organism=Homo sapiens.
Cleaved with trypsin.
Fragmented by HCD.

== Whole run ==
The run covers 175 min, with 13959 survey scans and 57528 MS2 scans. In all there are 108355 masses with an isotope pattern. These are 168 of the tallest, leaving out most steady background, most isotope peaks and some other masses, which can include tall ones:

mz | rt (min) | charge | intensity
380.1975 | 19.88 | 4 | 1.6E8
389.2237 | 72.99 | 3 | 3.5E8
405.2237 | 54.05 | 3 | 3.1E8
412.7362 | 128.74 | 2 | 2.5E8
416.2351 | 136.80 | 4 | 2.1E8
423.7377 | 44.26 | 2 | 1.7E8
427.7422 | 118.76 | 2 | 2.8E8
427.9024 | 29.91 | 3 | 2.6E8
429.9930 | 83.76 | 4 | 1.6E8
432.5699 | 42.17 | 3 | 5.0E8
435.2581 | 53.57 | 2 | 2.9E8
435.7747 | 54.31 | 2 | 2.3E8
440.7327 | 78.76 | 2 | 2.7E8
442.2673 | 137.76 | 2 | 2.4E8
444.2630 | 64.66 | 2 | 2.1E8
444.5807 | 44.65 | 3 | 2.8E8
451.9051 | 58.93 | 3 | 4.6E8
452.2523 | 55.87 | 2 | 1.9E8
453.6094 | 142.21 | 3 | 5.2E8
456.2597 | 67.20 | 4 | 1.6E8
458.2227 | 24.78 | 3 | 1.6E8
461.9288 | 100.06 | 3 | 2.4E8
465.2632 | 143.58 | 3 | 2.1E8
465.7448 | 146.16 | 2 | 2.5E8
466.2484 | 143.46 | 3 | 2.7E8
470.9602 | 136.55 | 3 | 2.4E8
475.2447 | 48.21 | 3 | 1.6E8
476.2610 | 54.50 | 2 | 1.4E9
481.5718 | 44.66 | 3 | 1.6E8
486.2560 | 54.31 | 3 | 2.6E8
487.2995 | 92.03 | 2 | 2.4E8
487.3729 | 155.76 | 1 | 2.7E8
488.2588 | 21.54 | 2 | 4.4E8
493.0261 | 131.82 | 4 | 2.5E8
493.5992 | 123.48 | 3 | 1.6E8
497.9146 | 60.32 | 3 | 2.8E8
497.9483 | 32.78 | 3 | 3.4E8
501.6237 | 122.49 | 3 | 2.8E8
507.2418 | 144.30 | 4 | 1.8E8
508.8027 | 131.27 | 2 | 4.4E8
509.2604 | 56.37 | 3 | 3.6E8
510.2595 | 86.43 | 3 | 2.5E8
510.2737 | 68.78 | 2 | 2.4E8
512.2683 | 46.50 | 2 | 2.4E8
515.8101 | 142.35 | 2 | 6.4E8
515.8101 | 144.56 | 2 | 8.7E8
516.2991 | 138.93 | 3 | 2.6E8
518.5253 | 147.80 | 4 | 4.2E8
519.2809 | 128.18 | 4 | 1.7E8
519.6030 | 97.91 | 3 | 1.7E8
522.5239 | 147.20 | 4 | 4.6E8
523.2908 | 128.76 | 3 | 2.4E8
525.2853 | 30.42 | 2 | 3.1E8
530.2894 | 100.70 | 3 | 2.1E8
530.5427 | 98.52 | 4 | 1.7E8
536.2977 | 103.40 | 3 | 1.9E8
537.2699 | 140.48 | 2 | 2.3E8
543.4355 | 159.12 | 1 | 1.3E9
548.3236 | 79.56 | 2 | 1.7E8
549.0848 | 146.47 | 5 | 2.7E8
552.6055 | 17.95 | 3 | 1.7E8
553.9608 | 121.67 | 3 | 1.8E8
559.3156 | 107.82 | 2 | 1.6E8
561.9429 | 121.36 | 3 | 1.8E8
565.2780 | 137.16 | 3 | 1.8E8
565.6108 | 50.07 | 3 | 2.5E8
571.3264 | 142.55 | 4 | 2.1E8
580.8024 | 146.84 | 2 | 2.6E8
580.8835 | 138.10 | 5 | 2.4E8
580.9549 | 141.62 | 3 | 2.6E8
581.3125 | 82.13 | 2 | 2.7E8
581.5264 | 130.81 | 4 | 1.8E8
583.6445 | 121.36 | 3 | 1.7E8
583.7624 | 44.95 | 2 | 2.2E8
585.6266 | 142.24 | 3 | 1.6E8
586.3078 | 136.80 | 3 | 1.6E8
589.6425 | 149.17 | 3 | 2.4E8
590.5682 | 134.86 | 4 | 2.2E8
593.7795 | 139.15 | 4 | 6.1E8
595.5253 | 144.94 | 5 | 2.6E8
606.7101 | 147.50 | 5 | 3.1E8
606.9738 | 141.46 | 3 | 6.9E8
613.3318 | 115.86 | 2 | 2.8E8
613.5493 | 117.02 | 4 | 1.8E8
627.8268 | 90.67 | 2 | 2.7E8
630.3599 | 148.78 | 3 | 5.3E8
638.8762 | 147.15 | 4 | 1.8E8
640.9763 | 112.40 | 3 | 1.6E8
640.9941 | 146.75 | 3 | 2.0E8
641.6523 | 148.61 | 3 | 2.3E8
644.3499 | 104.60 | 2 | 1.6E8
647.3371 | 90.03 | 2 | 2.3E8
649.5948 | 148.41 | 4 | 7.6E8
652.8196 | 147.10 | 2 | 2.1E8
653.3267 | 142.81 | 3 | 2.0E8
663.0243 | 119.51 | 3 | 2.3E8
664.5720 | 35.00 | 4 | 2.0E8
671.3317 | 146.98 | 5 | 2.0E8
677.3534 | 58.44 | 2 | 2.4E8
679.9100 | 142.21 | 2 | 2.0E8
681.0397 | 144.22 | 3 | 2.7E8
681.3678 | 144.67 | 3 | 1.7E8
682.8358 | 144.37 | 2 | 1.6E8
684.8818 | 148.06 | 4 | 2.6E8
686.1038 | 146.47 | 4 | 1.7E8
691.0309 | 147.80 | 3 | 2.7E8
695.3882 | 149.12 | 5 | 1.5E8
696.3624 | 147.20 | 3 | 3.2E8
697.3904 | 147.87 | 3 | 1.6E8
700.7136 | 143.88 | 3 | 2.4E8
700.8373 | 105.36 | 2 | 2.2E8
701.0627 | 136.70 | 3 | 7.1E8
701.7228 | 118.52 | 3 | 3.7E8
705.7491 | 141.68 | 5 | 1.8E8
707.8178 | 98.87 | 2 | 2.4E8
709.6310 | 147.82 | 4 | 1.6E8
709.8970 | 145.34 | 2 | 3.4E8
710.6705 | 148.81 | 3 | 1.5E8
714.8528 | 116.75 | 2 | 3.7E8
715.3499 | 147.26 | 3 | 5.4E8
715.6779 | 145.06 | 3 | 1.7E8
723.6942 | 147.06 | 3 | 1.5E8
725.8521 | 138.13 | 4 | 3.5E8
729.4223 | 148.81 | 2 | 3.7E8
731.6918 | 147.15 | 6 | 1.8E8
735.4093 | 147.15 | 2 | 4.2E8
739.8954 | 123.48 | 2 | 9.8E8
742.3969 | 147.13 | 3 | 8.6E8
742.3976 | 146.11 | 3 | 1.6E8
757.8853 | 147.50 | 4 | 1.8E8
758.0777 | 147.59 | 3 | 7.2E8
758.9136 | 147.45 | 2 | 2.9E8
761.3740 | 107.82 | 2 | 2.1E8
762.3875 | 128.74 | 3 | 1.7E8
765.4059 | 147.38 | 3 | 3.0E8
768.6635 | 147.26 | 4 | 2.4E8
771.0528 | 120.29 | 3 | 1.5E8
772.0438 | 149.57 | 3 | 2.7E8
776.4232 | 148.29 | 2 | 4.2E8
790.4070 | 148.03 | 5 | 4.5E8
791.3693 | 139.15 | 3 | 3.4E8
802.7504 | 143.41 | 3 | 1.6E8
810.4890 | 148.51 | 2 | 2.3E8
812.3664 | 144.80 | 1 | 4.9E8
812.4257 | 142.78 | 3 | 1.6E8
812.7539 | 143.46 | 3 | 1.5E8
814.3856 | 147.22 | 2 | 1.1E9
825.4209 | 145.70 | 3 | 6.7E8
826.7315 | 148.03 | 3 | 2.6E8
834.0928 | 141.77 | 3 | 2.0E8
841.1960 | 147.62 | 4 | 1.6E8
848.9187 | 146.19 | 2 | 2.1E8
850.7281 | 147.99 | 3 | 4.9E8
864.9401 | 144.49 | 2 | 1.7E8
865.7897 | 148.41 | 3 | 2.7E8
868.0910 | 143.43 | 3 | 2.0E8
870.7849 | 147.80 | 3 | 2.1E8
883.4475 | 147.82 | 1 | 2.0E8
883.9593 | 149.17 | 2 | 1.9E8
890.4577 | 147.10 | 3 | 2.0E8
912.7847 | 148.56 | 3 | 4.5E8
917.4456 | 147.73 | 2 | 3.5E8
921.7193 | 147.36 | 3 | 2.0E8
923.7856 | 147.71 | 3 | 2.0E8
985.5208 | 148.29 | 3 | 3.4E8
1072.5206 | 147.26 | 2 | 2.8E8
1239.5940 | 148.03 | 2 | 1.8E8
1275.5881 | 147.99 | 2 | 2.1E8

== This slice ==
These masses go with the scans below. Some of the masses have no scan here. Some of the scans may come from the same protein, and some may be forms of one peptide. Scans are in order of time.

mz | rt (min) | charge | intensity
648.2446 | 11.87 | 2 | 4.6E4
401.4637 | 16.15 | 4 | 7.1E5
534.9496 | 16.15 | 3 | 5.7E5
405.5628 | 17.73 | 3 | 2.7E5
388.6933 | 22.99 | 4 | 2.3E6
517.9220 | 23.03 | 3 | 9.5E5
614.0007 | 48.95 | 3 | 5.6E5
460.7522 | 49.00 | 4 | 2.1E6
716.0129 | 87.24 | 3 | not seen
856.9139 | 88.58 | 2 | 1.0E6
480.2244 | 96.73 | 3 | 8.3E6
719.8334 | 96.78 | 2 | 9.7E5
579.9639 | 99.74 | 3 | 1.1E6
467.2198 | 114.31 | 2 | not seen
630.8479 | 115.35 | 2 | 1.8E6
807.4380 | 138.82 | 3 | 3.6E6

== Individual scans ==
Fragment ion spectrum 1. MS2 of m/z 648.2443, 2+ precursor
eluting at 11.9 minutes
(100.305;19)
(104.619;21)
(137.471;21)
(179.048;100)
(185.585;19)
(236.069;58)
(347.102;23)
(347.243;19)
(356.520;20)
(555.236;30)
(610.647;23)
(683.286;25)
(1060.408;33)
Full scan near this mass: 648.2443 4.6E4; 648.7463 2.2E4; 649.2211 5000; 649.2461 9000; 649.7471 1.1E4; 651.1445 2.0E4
Fragment ions: 179.048: y1 +C[Carbamidomethyl], 236.069: y2 +G, 555.236: b5, 683.286: b6 +Q, 1060.408: b9 +TM[Oxidation]E, 347.102: y3-H2O
Proposed sequence: AMHQSQTM[Oxidation]EGC[Carbamidomethyl], probability 80%; AM[Oxidation]HQSQTMEGC[Carbamidomethyl], probability 5%

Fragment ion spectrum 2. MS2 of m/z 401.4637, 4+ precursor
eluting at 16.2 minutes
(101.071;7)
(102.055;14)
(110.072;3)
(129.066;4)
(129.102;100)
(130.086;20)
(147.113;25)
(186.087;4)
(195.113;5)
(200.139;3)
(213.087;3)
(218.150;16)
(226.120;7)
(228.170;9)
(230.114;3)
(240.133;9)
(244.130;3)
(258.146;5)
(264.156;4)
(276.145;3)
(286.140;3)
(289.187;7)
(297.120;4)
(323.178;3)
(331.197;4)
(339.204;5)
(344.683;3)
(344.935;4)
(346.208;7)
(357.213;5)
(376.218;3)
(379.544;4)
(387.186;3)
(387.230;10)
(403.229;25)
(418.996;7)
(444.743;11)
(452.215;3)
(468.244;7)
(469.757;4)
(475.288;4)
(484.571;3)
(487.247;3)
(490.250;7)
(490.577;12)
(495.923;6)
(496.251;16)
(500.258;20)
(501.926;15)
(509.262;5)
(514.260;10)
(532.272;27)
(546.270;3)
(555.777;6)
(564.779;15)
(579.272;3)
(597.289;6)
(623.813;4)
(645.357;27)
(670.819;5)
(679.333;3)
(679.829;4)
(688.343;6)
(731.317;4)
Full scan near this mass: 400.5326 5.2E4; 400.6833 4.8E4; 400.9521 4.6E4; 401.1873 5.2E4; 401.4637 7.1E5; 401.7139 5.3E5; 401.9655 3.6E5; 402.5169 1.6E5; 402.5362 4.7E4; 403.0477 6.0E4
Fragment ions: 147.113: y1 +K, 218.150: y2 +A, 289.187: y3 +A, 346.208: y4 +G, 403.229: y5 +G, 532.272: y6 +E, 645.357: y7 +L, 323.178: y7(2+), 387.230: y8(2+) +K, 444.743: y9(2+) +D, 509.262: y10(2+) +E, 623.813: y12(2+) +TQ, 688.343: y13(2+) +E, 501.926: y14(3+) +K, 228.170: b2 +VK, 357.213: b3 +E, 129.102: y1-H2O, 130.086: y1-NH3, 200.139: y2-H2O, 514.260: y6-H2O, 500.258: y10-H2O(2+), 564.779: y11-NH3(2+), 679.333: y13-H2O(2+), 679.829: y13-NH3(2+), 339.204: b3-H2O, 129.066: int(GA), 186.087: int(GGA), 230.114: int(TQ), 240.133: int(KE-H2O), 244.130: int(DK), 258.146: int(KE), 487.247: int(KETQ), 101.071: immonium Q, 102.055: immonium E
Proposed sequence: VKETQEDKLEGGAAK, probability 99%

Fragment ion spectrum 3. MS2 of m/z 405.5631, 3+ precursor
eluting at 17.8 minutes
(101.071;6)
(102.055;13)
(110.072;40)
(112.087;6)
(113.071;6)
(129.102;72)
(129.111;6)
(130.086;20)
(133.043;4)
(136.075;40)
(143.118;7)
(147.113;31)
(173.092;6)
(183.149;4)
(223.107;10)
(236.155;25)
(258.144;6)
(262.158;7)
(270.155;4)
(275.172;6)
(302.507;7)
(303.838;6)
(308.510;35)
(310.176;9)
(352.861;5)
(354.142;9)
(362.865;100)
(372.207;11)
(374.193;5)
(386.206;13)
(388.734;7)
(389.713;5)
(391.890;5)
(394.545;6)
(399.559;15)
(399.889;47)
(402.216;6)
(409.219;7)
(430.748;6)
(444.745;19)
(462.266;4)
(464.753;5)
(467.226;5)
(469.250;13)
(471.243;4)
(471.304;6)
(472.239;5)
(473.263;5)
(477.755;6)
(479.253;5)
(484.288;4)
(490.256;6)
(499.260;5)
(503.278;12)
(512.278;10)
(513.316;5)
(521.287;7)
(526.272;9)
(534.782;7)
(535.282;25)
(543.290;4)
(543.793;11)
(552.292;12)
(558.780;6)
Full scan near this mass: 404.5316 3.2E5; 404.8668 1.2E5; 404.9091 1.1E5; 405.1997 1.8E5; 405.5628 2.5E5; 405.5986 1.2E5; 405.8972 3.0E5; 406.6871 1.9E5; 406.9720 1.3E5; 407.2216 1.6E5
Fragment ions: 147.113: y1 +K, 310.176: y2 +Y, 473.263: y7(2+), 270.155: b2 +[Acetyl]-AR, 262.158: b4(2+) +PR, 388.734: b6(2+) +PR, 534.782: b8(2+) +EY, 129.102: y1-H2O, 130.086: y1-NH3, 464.753: y7-NH3(2+), 444.745: b7-NH3(2+), 526.272: b8-NH3(2+), 399.559: precursor-H2O(3+), 399.889: precursor-NH3(3+), 102.055: immonium E, 112.087: immonium R-NH3, 136.075: immonium Y
Proposed sequence: [Acetyl]-ARPRPREYK, probability 95%

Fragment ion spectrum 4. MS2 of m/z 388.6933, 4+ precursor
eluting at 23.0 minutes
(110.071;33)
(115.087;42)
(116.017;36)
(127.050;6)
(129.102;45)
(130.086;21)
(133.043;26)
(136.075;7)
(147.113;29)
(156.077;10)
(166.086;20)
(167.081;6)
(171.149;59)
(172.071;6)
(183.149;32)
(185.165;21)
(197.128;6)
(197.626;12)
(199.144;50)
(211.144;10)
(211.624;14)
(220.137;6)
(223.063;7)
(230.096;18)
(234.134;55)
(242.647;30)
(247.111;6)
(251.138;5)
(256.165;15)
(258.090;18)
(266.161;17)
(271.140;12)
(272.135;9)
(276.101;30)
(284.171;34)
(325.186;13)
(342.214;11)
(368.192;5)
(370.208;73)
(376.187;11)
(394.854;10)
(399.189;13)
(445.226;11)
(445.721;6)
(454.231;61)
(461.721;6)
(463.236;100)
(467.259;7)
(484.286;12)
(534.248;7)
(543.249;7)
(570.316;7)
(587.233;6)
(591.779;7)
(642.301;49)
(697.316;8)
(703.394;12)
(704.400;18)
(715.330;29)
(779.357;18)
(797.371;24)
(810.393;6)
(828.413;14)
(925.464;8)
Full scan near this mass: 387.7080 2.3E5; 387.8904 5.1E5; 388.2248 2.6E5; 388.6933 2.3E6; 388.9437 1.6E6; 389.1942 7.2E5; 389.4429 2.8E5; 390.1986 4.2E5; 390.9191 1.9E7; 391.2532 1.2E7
Fragment ions: 147.113: y1 +K, 284.171: y2 +H, 715.330: y5 +C[Carbamidomethyl]RD, 828.413: y6 +I, 925.464: y7 +P, 463.236: y7(2+), 543.249: y8(2+) +C[Carbamidomethyl], 591.779: y9(2+) +P, 394.854: y9(3+), 199.144: b2 +VV, 256.165: b3 +G, 370.208: b4 +N, 467.259: b5 +P, 129.102: y1-H2O, 130.086: y1-NH3, 266.161: y2-H2O, 697.316: y5-H2O, 454.231: y7-H2O(2+), 534.248: y8-H2O(2+), 171.149: a2, 342.214: a4, 172.071: int(GN), 183.149: int(PI-CO), 211.144: int(PI), 230.096: int(PC[Carbamidomethyl]-CO), 258.090: int(PC[Carbamidomethyl]), 271.140: int(VGN), 272.135: int(RD), 368.192: int(VGNP), 642.301: int(PIC[Carbamidomethyl]RD), 779.357: int(PIC[Carbamidomethyl]RDH), 110.071: immonium H, 133.043: immonium C(cam)
Proposed sequence: VVGNPC[Carbamidomethyl]PIC[Carbamidomethyl]RDHK, probability 99%

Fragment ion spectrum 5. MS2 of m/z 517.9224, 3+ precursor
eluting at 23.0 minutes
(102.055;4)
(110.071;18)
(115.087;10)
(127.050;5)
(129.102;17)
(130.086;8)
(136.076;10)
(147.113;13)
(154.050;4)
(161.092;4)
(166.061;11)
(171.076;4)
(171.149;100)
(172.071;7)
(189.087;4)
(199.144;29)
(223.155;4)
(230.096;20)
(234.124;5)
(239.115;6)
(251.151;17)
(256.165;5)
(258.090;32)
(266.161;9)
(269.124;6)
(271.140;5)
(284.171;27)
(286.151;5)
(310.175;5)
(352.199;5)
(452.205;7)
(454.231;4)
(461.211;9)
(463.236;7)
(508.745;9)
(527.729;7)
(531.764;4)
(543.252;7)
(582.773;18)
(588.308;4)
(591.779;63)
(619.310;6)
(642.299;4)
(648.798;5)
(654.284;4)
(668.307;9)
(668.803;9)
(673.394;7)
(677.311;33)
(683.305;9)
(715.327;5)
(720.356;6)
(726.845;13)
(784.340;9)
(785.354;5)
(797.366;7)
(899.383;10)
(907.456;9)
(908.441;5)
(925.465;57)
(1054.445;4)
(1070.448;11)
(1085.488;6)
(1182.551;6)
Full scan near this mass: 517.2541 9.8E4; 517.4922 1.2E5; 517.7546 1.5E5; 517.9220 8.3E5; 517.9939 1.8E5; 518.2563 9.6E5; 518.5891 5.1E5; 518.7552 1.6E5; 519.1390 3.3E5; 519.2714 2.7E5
Same neutral mass as scan 4, at another charge and at about the same time. Recurring here: scan 4's b3, y1, y2, y5, y7, y7(2+), y8(2+) and y9(2+).
Fragment ions: 147.113: y1 +K, 284.171: y2 +H, 715.327: y5 +C[Carbamidomethyl]RD, 925.465: y7 +PI, 463.236: y7(2+), 1085.488: y8 +C[Carbamidomethyl], 543.252: y8(2+), 1182.551: y9 +P, 591.779: y9(2+), 648.798: y10(2+) +N, 677.311: y11(2+) +G, 726.845: y12(2+) +V, 199.144: b2 +VV, 256.165: b3 +G, 129.102: y1-H2O, 130.086: y1-NH3, 266.161: y2-H2O, 907.456: y7-H2O, 908.441: y7-NH3, 454.231: y7-H2O(2+), 582.773: y9-H2O(2+), 668.307: y11-H2O(2+), 668.803: y11-NH3(2+), 352.199: b4-H2O, 171.149: a2, 172.071: int(GN), 230.096: int(PC[Carbamidomethyl]-CO), 258.090: int(PC[Carbamidomethyl]), 269.124: int(GNP), 271.140: int(VGN), 642.299: int(PIC[Carbamidomethyl]RD), 110.071: immonium H
Proposed sequence: VVGNPC[Carbamidomethyl]PIC[Carbamidomethyl]RDHK, probability 99%

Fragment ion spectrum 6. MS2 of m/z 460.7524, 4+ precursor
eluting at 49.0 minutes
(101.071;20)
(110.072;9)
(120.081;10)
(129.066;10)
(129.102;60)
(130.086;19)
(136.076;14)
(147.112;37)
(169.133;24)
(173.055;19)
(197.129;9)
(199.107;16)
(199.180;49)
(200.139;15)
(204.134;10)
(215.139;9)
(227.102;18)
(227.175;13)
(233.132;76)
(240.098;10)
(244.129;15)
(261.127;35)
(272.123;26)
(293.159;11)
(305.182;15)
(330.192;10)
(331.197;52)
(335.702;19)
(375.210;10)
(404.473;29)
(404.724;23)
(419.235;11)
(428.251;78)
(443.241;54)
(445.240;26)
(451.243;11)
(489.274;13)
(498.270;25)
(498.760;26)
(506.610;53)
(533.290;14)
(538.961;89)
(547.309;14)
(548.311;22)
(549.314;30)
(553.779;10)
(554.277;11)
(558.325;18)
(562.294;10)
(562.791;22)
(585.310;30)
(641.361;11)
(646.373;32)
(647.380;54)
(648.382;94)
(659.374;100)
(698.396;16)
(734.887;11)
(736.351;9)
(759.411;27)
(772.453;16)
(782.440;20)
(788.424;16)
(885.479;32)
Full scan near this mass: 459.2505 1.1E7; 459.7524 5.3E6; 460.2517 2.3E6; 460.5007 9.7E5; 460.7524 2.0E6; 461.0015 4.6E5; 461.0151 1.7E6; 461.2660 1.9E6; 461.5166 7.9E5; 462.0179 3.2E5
Fragment ions: 147.112: y1 +K, 489.274: y4 +DRA, 659.374: y6 +GI, 330.192: y6(2+), 788.424: y7 +E, 885.479: y8 +P, 443.241: y8(2+), 498.270: b4, 585.310: b5 +S, 293.159: b5(2+), 698.396: b6 +L, 129.102: y1-H2O, 130.086: y1-NH3, 641.361: y6-H2O, 498.760: y9-NH3(2+), 562.294: y10-H2O(2+), 562.791: y10-NH3(2+), 404.724: b7-H2O(2+), 200.139: a2, 101.071: immonium Q
Proposed sequence: NIRNSLQQPEGIDRAK selected as M+1, probability 99%

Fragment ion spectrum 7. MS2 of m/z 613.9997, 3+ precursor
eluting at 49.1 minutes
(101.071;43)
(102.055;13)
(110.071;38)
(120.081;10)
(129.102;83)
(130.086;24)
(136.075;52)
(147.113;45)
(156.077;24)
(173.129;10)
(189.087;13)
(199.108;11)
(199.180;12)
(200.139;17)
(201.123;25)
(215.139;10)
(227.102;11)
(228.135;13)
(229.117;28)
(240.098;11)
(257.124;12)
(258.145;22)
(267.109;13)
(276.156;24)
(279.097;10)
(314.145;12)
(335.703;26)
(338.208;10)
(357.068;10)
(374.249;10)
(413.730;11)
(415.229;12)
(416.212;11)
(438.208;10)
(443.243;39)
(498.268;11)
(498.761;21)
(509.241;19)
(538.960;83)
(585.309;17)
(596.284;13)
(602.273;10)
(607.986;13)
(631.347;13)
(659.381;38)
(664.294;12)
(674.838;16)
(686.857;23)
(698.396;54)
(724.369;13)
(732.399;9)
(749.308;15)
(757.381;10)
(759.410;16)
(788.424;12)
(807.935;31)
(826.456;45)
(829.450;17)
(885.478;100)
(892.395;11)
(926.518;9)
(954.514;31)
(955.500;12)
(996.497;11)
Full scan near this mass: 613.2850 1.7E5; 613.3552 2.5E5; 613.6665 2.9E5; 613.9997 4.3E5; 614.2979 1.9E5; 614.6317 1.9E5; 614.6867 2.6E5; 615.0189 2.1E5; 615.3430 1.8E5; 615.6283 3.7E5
Fragment ions: 147.113: y1 +K, 374.249: y3 +RA, 659.381: y6 +GID, 788.424: y7 +E, 885.478: y8 +P, 443.243: y8(2+), 228.135: b2 +NI, 585.309: b5 +RNS, 698.396: b6 +L, 826.456: b7 +Q, 413.730: b7(2+), 954.514: b8 +Q, 129.102: y1-H2O, 130.086: y1-NH3, 201.123: y2-NH3, 996.497: y9-NH3, 498.268: y9-H2O(2+), 498.761: y9-NH3(2+), 724.369: b13-H2O(2+), 200.139: a2, 926.518: a8, 607.986: precursor-NH3(3+), 101.071: immonium Q, 102.055: immonium E
Proposed sequence: NIRNSLQQPEGIDRAK selected as M+1, probability 99%

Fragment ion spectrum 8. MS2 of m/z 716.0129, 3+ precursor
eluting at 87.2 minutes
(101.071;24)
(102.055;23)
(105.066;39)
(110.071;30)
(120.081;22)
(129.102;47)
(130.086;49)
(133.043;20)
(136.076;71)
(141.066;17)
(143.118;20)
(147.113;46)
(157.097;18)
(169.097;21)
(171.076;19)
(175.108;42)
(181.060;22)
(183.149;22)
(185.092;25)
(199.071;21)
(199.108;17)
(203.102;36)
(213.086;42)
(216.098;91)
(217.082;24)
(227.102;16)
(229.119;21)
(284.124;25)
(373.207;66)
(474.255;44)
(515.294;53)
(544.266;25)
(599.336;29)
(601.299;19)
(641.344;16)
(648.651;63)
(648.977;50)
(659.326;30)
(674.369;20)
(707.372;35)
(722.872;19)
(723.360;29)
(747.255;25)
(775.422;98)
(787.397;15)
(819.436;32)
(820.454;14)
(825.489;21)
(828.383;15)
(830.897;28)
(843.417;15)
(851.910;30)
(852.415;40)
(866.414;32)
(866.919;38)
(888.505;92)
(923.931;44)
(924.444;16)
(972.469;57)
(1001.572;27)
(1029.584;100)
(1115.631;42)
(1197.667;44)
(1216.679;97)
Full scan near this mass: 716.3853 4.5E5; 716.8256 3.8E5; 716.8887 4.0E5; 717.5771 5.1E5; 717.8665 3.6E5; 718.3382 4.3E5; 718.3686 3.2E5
Fragment ions: 147.113: y1 +K, 819.436: y6, 1029.584: y8 +PL, 515.294: y8(2+), 1197.667: y10 +PA, 599.336: y10(2+), 722.872: y12(2+) +SC[Carbamidomethyl], 787.397: y13(2+) +E, 830.897: y14(2+) +S, 866.414: y15(2+) +A, 923.931: y16(2+) +D, 972.469: y17(2+) +P, 203.102: b2 +TT, 129.102: y1-H2O, 130.086: y1-NH3, 185.092: b2-H2O, 175.108: a2, 284.124: int(PDA), 101.071: immonium Q, 102.055: immonium E, 133.043: immonium C(cam), 866.919: y15(2+)+i
Proposed sequence: TTPDASESC[Carbamidomethyl]PAPLTTWRQK, probability 99%

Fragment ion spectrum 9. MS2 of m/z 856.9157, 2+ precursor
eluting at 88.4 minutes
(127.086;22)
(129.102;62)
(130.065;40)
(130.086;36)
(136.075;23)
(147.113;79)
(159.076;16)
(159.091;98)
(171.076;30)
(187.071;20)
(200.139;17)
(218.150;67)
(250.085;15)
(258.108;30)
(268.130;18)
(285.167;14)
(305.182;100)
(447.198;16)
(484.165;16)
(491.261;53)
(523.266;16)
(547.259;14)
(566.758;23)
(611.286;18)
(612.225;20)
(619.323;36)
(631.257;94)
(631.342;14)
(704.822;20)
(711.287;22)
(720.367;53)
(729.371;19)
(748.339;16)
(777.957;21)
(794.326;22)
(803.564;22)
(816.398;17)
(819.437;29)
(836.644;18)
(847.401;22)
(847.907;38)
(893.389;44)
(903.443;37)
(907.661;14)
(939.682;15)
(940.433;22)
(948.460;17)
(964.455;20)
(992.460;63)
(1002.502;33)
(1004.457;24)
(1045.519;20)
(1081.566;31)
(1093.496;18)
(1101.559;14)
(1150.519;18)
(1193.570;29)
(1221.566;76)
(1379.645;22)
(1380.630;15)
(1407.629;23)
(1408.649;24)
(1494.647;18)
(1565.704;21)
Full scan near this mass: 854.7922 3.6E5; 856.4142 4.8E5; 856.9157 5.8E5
Fragment ions: 147.113: y1 +K, 218.150: y2 +A, 305.182: y3 +S, 491.261: y4 +W, 619.323: y6 +GA, 720.367: y7 +T, 819.437: y8 +V, 1081.566: y10 +YV, 285.167: b3 +AGR, 631.257: b6 +C[Carbamidomethyl]AD, 794.326: b7 +Y, 893.389: b8 +V, 447.198: b8(2+), 992.460: b9 +V, 1093.496: b10 +T, 547.259: b10(2+), 1150.519: b11 +G, 1221.566: b12 +A, 611.286: b12(2+), 1407.629: b13 +W, 1565.704: b15 +SA, 129.102: y1-H2O, 130.086: y1-NH3, 200.139: y2-H2O, 566.758: b11-H2O(2+), 1193.570: a12, 1379.645: a13, 847.401: precursor-H2O(2+), 847.907: precursor-NH3(2+), 159.076: int(TG), 187.071: int(AD), 136.075: immonium Y, 159.091: immonium W
Proposed sequence: AGRC[Carbamidomethyl]ADYVVTGAWSAK selected as M+1, probability 99%

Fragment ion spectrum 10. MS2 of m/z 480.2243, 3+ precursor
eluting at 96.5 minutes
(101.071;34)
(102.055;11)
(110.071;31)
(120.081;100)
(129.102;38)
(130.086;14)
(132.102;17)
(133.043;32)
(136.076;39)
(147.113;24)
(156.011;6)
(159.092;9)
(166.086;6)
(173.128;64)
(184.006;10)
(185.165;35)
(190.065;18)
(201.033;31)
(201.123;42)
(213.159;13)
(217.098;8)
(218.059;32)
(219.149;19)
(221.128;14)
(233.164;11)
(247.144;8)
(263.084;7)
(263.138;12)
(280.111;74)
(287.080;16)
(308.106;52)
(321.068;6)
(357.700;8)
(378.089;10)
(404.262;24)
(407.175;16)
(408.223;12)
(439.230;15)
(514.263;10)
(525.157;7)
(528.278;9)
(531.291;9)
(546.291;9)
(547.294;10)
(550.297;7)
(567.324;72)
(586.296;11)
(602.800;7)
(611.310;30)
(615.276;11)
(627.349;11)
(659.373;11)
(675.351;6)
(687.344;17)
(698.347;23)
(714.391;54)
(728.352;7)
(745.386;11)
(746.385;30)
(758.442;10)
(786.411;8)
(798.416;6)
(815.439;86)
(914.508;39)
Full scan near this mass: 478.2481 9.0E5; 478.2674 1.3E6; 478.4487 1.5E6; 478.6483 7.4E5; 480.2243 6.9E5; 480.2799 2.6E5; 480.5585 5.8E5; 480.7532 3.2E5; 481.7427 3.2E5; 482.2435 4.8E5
Fragment ions: 147.113: y1 +K, 404.262: y3 +TR, 567.324: y4 +Y, 714.391: y5 +F, 357.700: y5(2+), 815.439: y6 +T, 408.223: y6(2+), 914.508: y7 +V, 531.291: y8(2+) +F, 611.310: y9(2+) +C[Carbamidomethyl], 218.059: b2 +GC[Carbamidomethyl], 378.089: b3 +C[Carbamidomethyl], 525.157: b4 +F, 129.102: y1-H2O, 130.086: y1-NH3, 550.297: y4-NH3, 798.416: y6-NH3, 190.065: a2, 173.128: int(VT-CO), 201.123: int(VT), 219.149: int(FV-CO), 247.144: int(FV), 280.111: int(C[Carbamidomethyl]F-CO), 308.106: int(C[Carbamidomethyl]F), 321.068: int(C[Carbamidomethyl]C[Carbamidomethyl]), 407.175: int(C[Carbamidomethyl]FV), 120.081: immonium F, 133.043: immonium C(cam), 136.076: immonium Y
Proposed sequence: GC[Carbamidomethyl]C[Carbamidomethyl]FVTFYTRK, probability 99%

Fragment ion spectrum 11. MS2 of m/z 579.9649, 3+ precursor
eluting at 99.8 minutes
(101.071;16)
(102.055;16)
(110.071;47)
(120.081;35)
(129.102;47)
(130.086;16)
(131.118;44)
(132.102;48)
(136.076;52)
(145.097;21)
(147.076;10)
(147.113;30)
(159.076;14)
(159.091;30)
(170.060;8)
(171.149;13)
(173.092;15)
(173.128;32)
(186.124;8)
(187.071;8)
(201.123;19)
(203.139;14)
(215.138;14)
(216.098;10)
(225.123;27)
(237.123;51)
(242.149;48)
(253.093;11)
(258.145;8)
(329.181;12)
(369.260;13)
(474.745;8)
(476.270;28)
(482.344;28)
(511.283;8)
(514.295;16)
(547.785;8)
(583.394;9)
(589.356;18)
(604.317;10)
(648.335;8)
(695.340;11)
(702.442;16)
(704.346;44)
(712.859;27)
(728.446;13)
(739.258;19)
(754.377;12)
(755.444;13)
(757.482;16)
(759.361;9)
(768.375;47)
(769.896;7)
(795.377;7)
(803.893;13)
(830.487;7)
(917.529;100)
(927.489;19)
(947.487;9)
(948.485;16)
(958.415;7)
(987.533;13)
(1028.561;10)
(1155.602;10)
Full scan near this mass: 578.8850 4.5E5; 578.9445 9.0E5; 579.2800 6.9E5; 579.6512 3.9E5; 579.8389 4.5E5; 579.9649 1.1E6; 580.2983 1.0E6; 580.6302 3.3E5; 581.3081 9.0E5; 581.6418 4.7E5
Fragment ions: 132.102: y1 +L, 203.139: y2 +A, 369.260: b3 +RIV, 482.344: b4 +I, 583.394: b5 +T, 755.444: b7 +GD, 927.489: b9 +GD, 1155.602: b11 +ID, 704.346: b13(2+) +HD, 768.375: b14(2+) +Q, 803.893: b15(2+) +A, 695.340: b13-H2O(2+), 795.377: b15-NH3(2+), 101.071: immonium Q, 110.071: immonium H
Proposed sequence: RIVITGDGDIDHDQAL, probability 99%

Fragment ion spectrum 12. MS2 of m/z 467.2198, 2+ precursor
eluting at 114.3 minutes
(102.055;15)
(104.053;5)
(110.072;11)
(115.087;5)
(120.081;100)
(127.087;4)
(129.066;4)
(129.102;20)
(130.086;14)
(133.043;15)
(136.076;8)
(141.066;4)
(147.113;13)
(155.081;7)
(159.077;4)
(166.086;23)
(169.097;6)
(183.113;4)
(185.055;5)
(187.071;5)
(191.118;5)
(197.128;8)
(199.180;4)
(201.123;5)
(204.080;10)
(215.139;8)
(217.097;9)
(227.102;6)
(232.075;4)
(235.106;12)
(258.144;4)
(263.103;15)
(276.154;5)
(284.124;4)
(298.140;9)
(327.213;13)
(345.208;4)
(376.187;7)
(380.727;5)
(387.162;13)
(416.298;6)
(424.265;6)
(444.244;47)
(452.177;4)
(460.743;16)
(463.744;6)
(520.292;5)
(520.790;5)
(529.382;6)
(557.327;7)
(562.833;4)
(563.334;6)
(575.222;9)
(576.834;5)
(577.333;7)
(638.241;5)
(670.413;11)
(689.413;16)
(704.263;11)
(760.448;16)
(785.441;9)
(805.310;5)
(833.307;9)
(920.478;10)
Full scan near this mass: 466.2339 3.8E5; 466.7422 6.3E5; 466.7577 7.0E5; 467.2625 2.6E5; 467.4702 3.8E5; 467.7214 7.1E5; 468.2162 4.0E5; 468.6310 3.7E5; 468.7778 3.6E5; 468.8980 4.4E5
Fragment ions: 166.086: y1 +F, 187.071: b2 +EG, 284.124: b3 +P, 376.187: y3-NH3, 452.177: b5-H2O, 638.241: b7-NH3, 102.055: a1, 159.077: a2, 120.081: immonium F
Proposed sequence: EGPEGANLF, probability 30%

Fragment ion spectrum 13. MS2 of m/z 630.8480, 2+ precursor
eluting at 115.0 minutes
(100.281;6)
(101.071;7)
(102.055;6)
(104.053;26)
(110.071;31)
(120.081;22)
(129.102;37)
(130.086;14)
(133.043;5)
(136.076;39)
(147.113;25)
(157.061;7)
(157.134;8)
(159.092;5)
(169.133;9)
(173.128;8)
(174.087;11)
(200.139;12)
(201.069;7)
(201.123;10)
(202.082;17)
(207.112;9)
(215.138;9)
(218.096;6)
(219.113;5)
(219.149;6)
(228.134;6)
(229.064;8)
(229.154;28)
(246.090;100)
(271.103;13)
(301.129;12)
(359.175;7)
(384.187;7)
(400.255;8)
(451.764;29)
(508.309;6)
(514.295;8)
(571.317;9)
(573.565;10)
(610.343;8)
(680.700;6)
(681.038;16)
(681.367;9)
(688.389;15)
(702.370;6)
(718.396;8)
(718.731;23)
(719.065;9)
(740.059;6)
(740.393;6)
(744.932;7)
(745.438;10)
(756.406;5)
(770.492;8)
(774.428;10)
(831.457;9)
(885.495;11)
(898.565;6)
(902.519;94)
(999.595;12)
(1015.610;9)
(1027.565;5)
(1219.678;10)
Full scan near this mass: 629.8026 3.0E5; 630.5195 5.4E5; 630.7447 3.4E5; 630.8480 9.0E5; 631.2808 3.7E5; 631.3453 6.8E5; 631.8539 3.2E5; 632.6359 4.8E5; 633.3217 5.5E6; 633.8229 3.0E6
Fragment ions: 147.113: y1 +K, 902.519: y8, 451.764: y8(2+), 1015.610: y9 +I, 508.309: y9(2+), 246.090: b2 +MN, 359.175: b3 +I, 129.102: y1-H2O, 130.086: y1-NH3, 200.139: y2-H2O, 201.123: y2-NH3, 885.495: y8-NH3, 229.064: b2-NH3, 218.096: a2, 228.134: int(NI), 104.053: immonium M, 120.081: immonium F
Proposed sequence: MNIPFRIGNAK, probability 90%

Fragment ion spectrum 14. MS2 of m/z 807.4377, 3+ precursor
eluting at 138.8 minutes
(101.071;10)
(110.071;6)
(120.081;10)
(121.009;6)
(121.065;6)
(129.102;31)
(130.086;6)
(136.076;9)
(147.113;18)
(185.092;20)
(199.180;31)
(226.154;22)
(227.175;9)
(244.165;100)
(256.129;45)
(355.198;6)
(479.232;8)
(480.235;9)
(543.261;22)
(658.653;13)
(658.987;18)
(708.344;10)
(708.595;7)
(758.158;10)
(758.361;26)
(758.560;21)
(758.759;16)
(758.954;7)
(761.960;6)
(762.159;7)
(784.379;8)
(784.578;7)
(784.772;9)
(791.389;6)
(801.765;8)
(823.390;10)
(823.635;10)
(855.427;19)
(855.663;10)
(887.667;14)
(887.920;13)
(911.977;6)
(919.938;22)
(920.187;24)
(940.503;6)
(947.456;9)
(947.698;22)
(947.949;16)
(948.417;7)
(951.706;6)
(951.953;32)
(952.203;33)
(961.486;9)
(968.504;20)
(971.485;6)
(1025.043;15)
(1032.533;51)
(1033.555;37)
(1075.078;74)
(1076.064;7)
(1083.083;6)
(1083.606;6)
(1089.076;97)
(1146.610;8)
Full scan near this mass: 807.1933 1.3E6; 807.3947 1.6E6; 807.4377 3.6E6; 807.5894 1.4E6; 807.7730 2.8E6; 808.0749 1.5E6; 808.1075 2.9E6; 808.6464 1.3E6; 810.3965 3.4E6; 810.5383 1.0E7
Fragment ions: 147.113: y1 +K, 244.165: y2 +P, 1033.555: y17(2+), 185.092: b2 +[Acetyl]-AA, 256.129: b3 +A, 355.198: b4 +V, 968.504: b17(2+), 1032.533: b18(2+) +Q, 1089.076: b19(2+) +L, 129.102: y1-H2O, 130.086: y1-NH3, 226.154: y2-H2O, 1025.043: y17-NH3(2+), 801.765: precursor-NH3(3+), 101.071: immonium Q
Proposed sequence: [Acetyl]-AAAVPQRAWTVEQLRSEQLPK, probability 90%

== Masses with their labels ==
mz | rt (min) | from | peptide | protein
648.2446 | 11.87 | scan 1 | AMHQSQTM[Oxidation]EGC[Carbamidomethyl] (site uncertain) | CELF2
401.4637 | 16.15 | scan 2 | VKETQEDKLEGGAAK | EPB41L2
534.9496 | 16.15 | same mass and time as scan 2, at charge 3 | VKETQEDKLEGGAAK | EPB41L2
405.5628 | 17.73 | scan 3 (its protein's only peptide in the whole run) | [Acetyl]-ARPRPREYK | HDGFL3 (rests on one peptide)
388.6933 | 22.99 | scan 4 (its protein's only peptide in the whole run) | VVGNPC[Carbamidomethyl]PIC[Carbamidomethyl]RDHK | MRPS18B (rests on one peptide)
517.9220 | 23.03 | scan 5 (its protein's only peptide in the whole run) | VVGNPC[Carbamidomethyl]PIC[Carbamidomethyl]RDHK | MRPS18B (rests on one peptide)
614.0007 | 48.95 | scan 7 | NIRNSLQQPEGIDRAK selected as M+1 | PDE1A (or a close relative)
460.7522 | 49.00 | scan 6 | NIRNSLQQPEGIDRAK selected as M+1 | PDE1A (or a close relative)
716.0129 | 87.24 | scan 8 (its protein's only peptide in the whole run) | TTPDASESC[Carbamidomethyl]PAPLTTWRQK | CAMSAP1 (rests on one peptide)
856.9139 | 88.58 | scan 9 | AGRC[Carbamidomethyl]ADYVVTGAWSAK selected as M+1 | PSAT1
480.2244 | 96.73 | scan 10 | GC[Carbamidomethyl]C[Carbamidomethyl]FVTFYTRK | CELF2 (or a close relative)
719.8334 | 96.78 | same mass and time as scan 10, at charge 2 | GC[Carbamidomethyl]C[Carbamidomethyl]FVTFYTRK | CELF2 (or a close relative)
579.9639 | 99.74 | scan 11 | RIVITGDGDIDHDQAL | EPB41L2
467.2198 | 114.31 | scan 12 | EGPEGANLF (only a guess) | CELF2 (or a close relative), if the peptide is right
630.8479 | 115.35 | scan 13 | MNIPFRIGNAK | PSAT1
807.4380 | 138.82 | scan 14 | [Acetyl]-AAAVPQRAWTVEQLRSEQLPK | FKBP3

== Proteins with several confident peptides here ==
- Scans 1 and 10: 2 peptides of CUGBP Elav-like family member 2 (CELF2, O95319). These scans cover residues 84-94 and 191-201 of its 508 residues. 1 of the peptides could also come from a close relative. Scan 12 may belong here too.
- Scans 2 and 11: 2 peptides of Band 4.1-like protein 2 (EPB41L2, O43491). These scans cover residues 177-191 and 957-972 of its 1005 residues.
- Scans 9 and 13: 2 peptides of Phosphoserine aminotransferase (PSAT1, Q9Y617). These scans cover residues 95-110 and 301-311 of its 370 residues.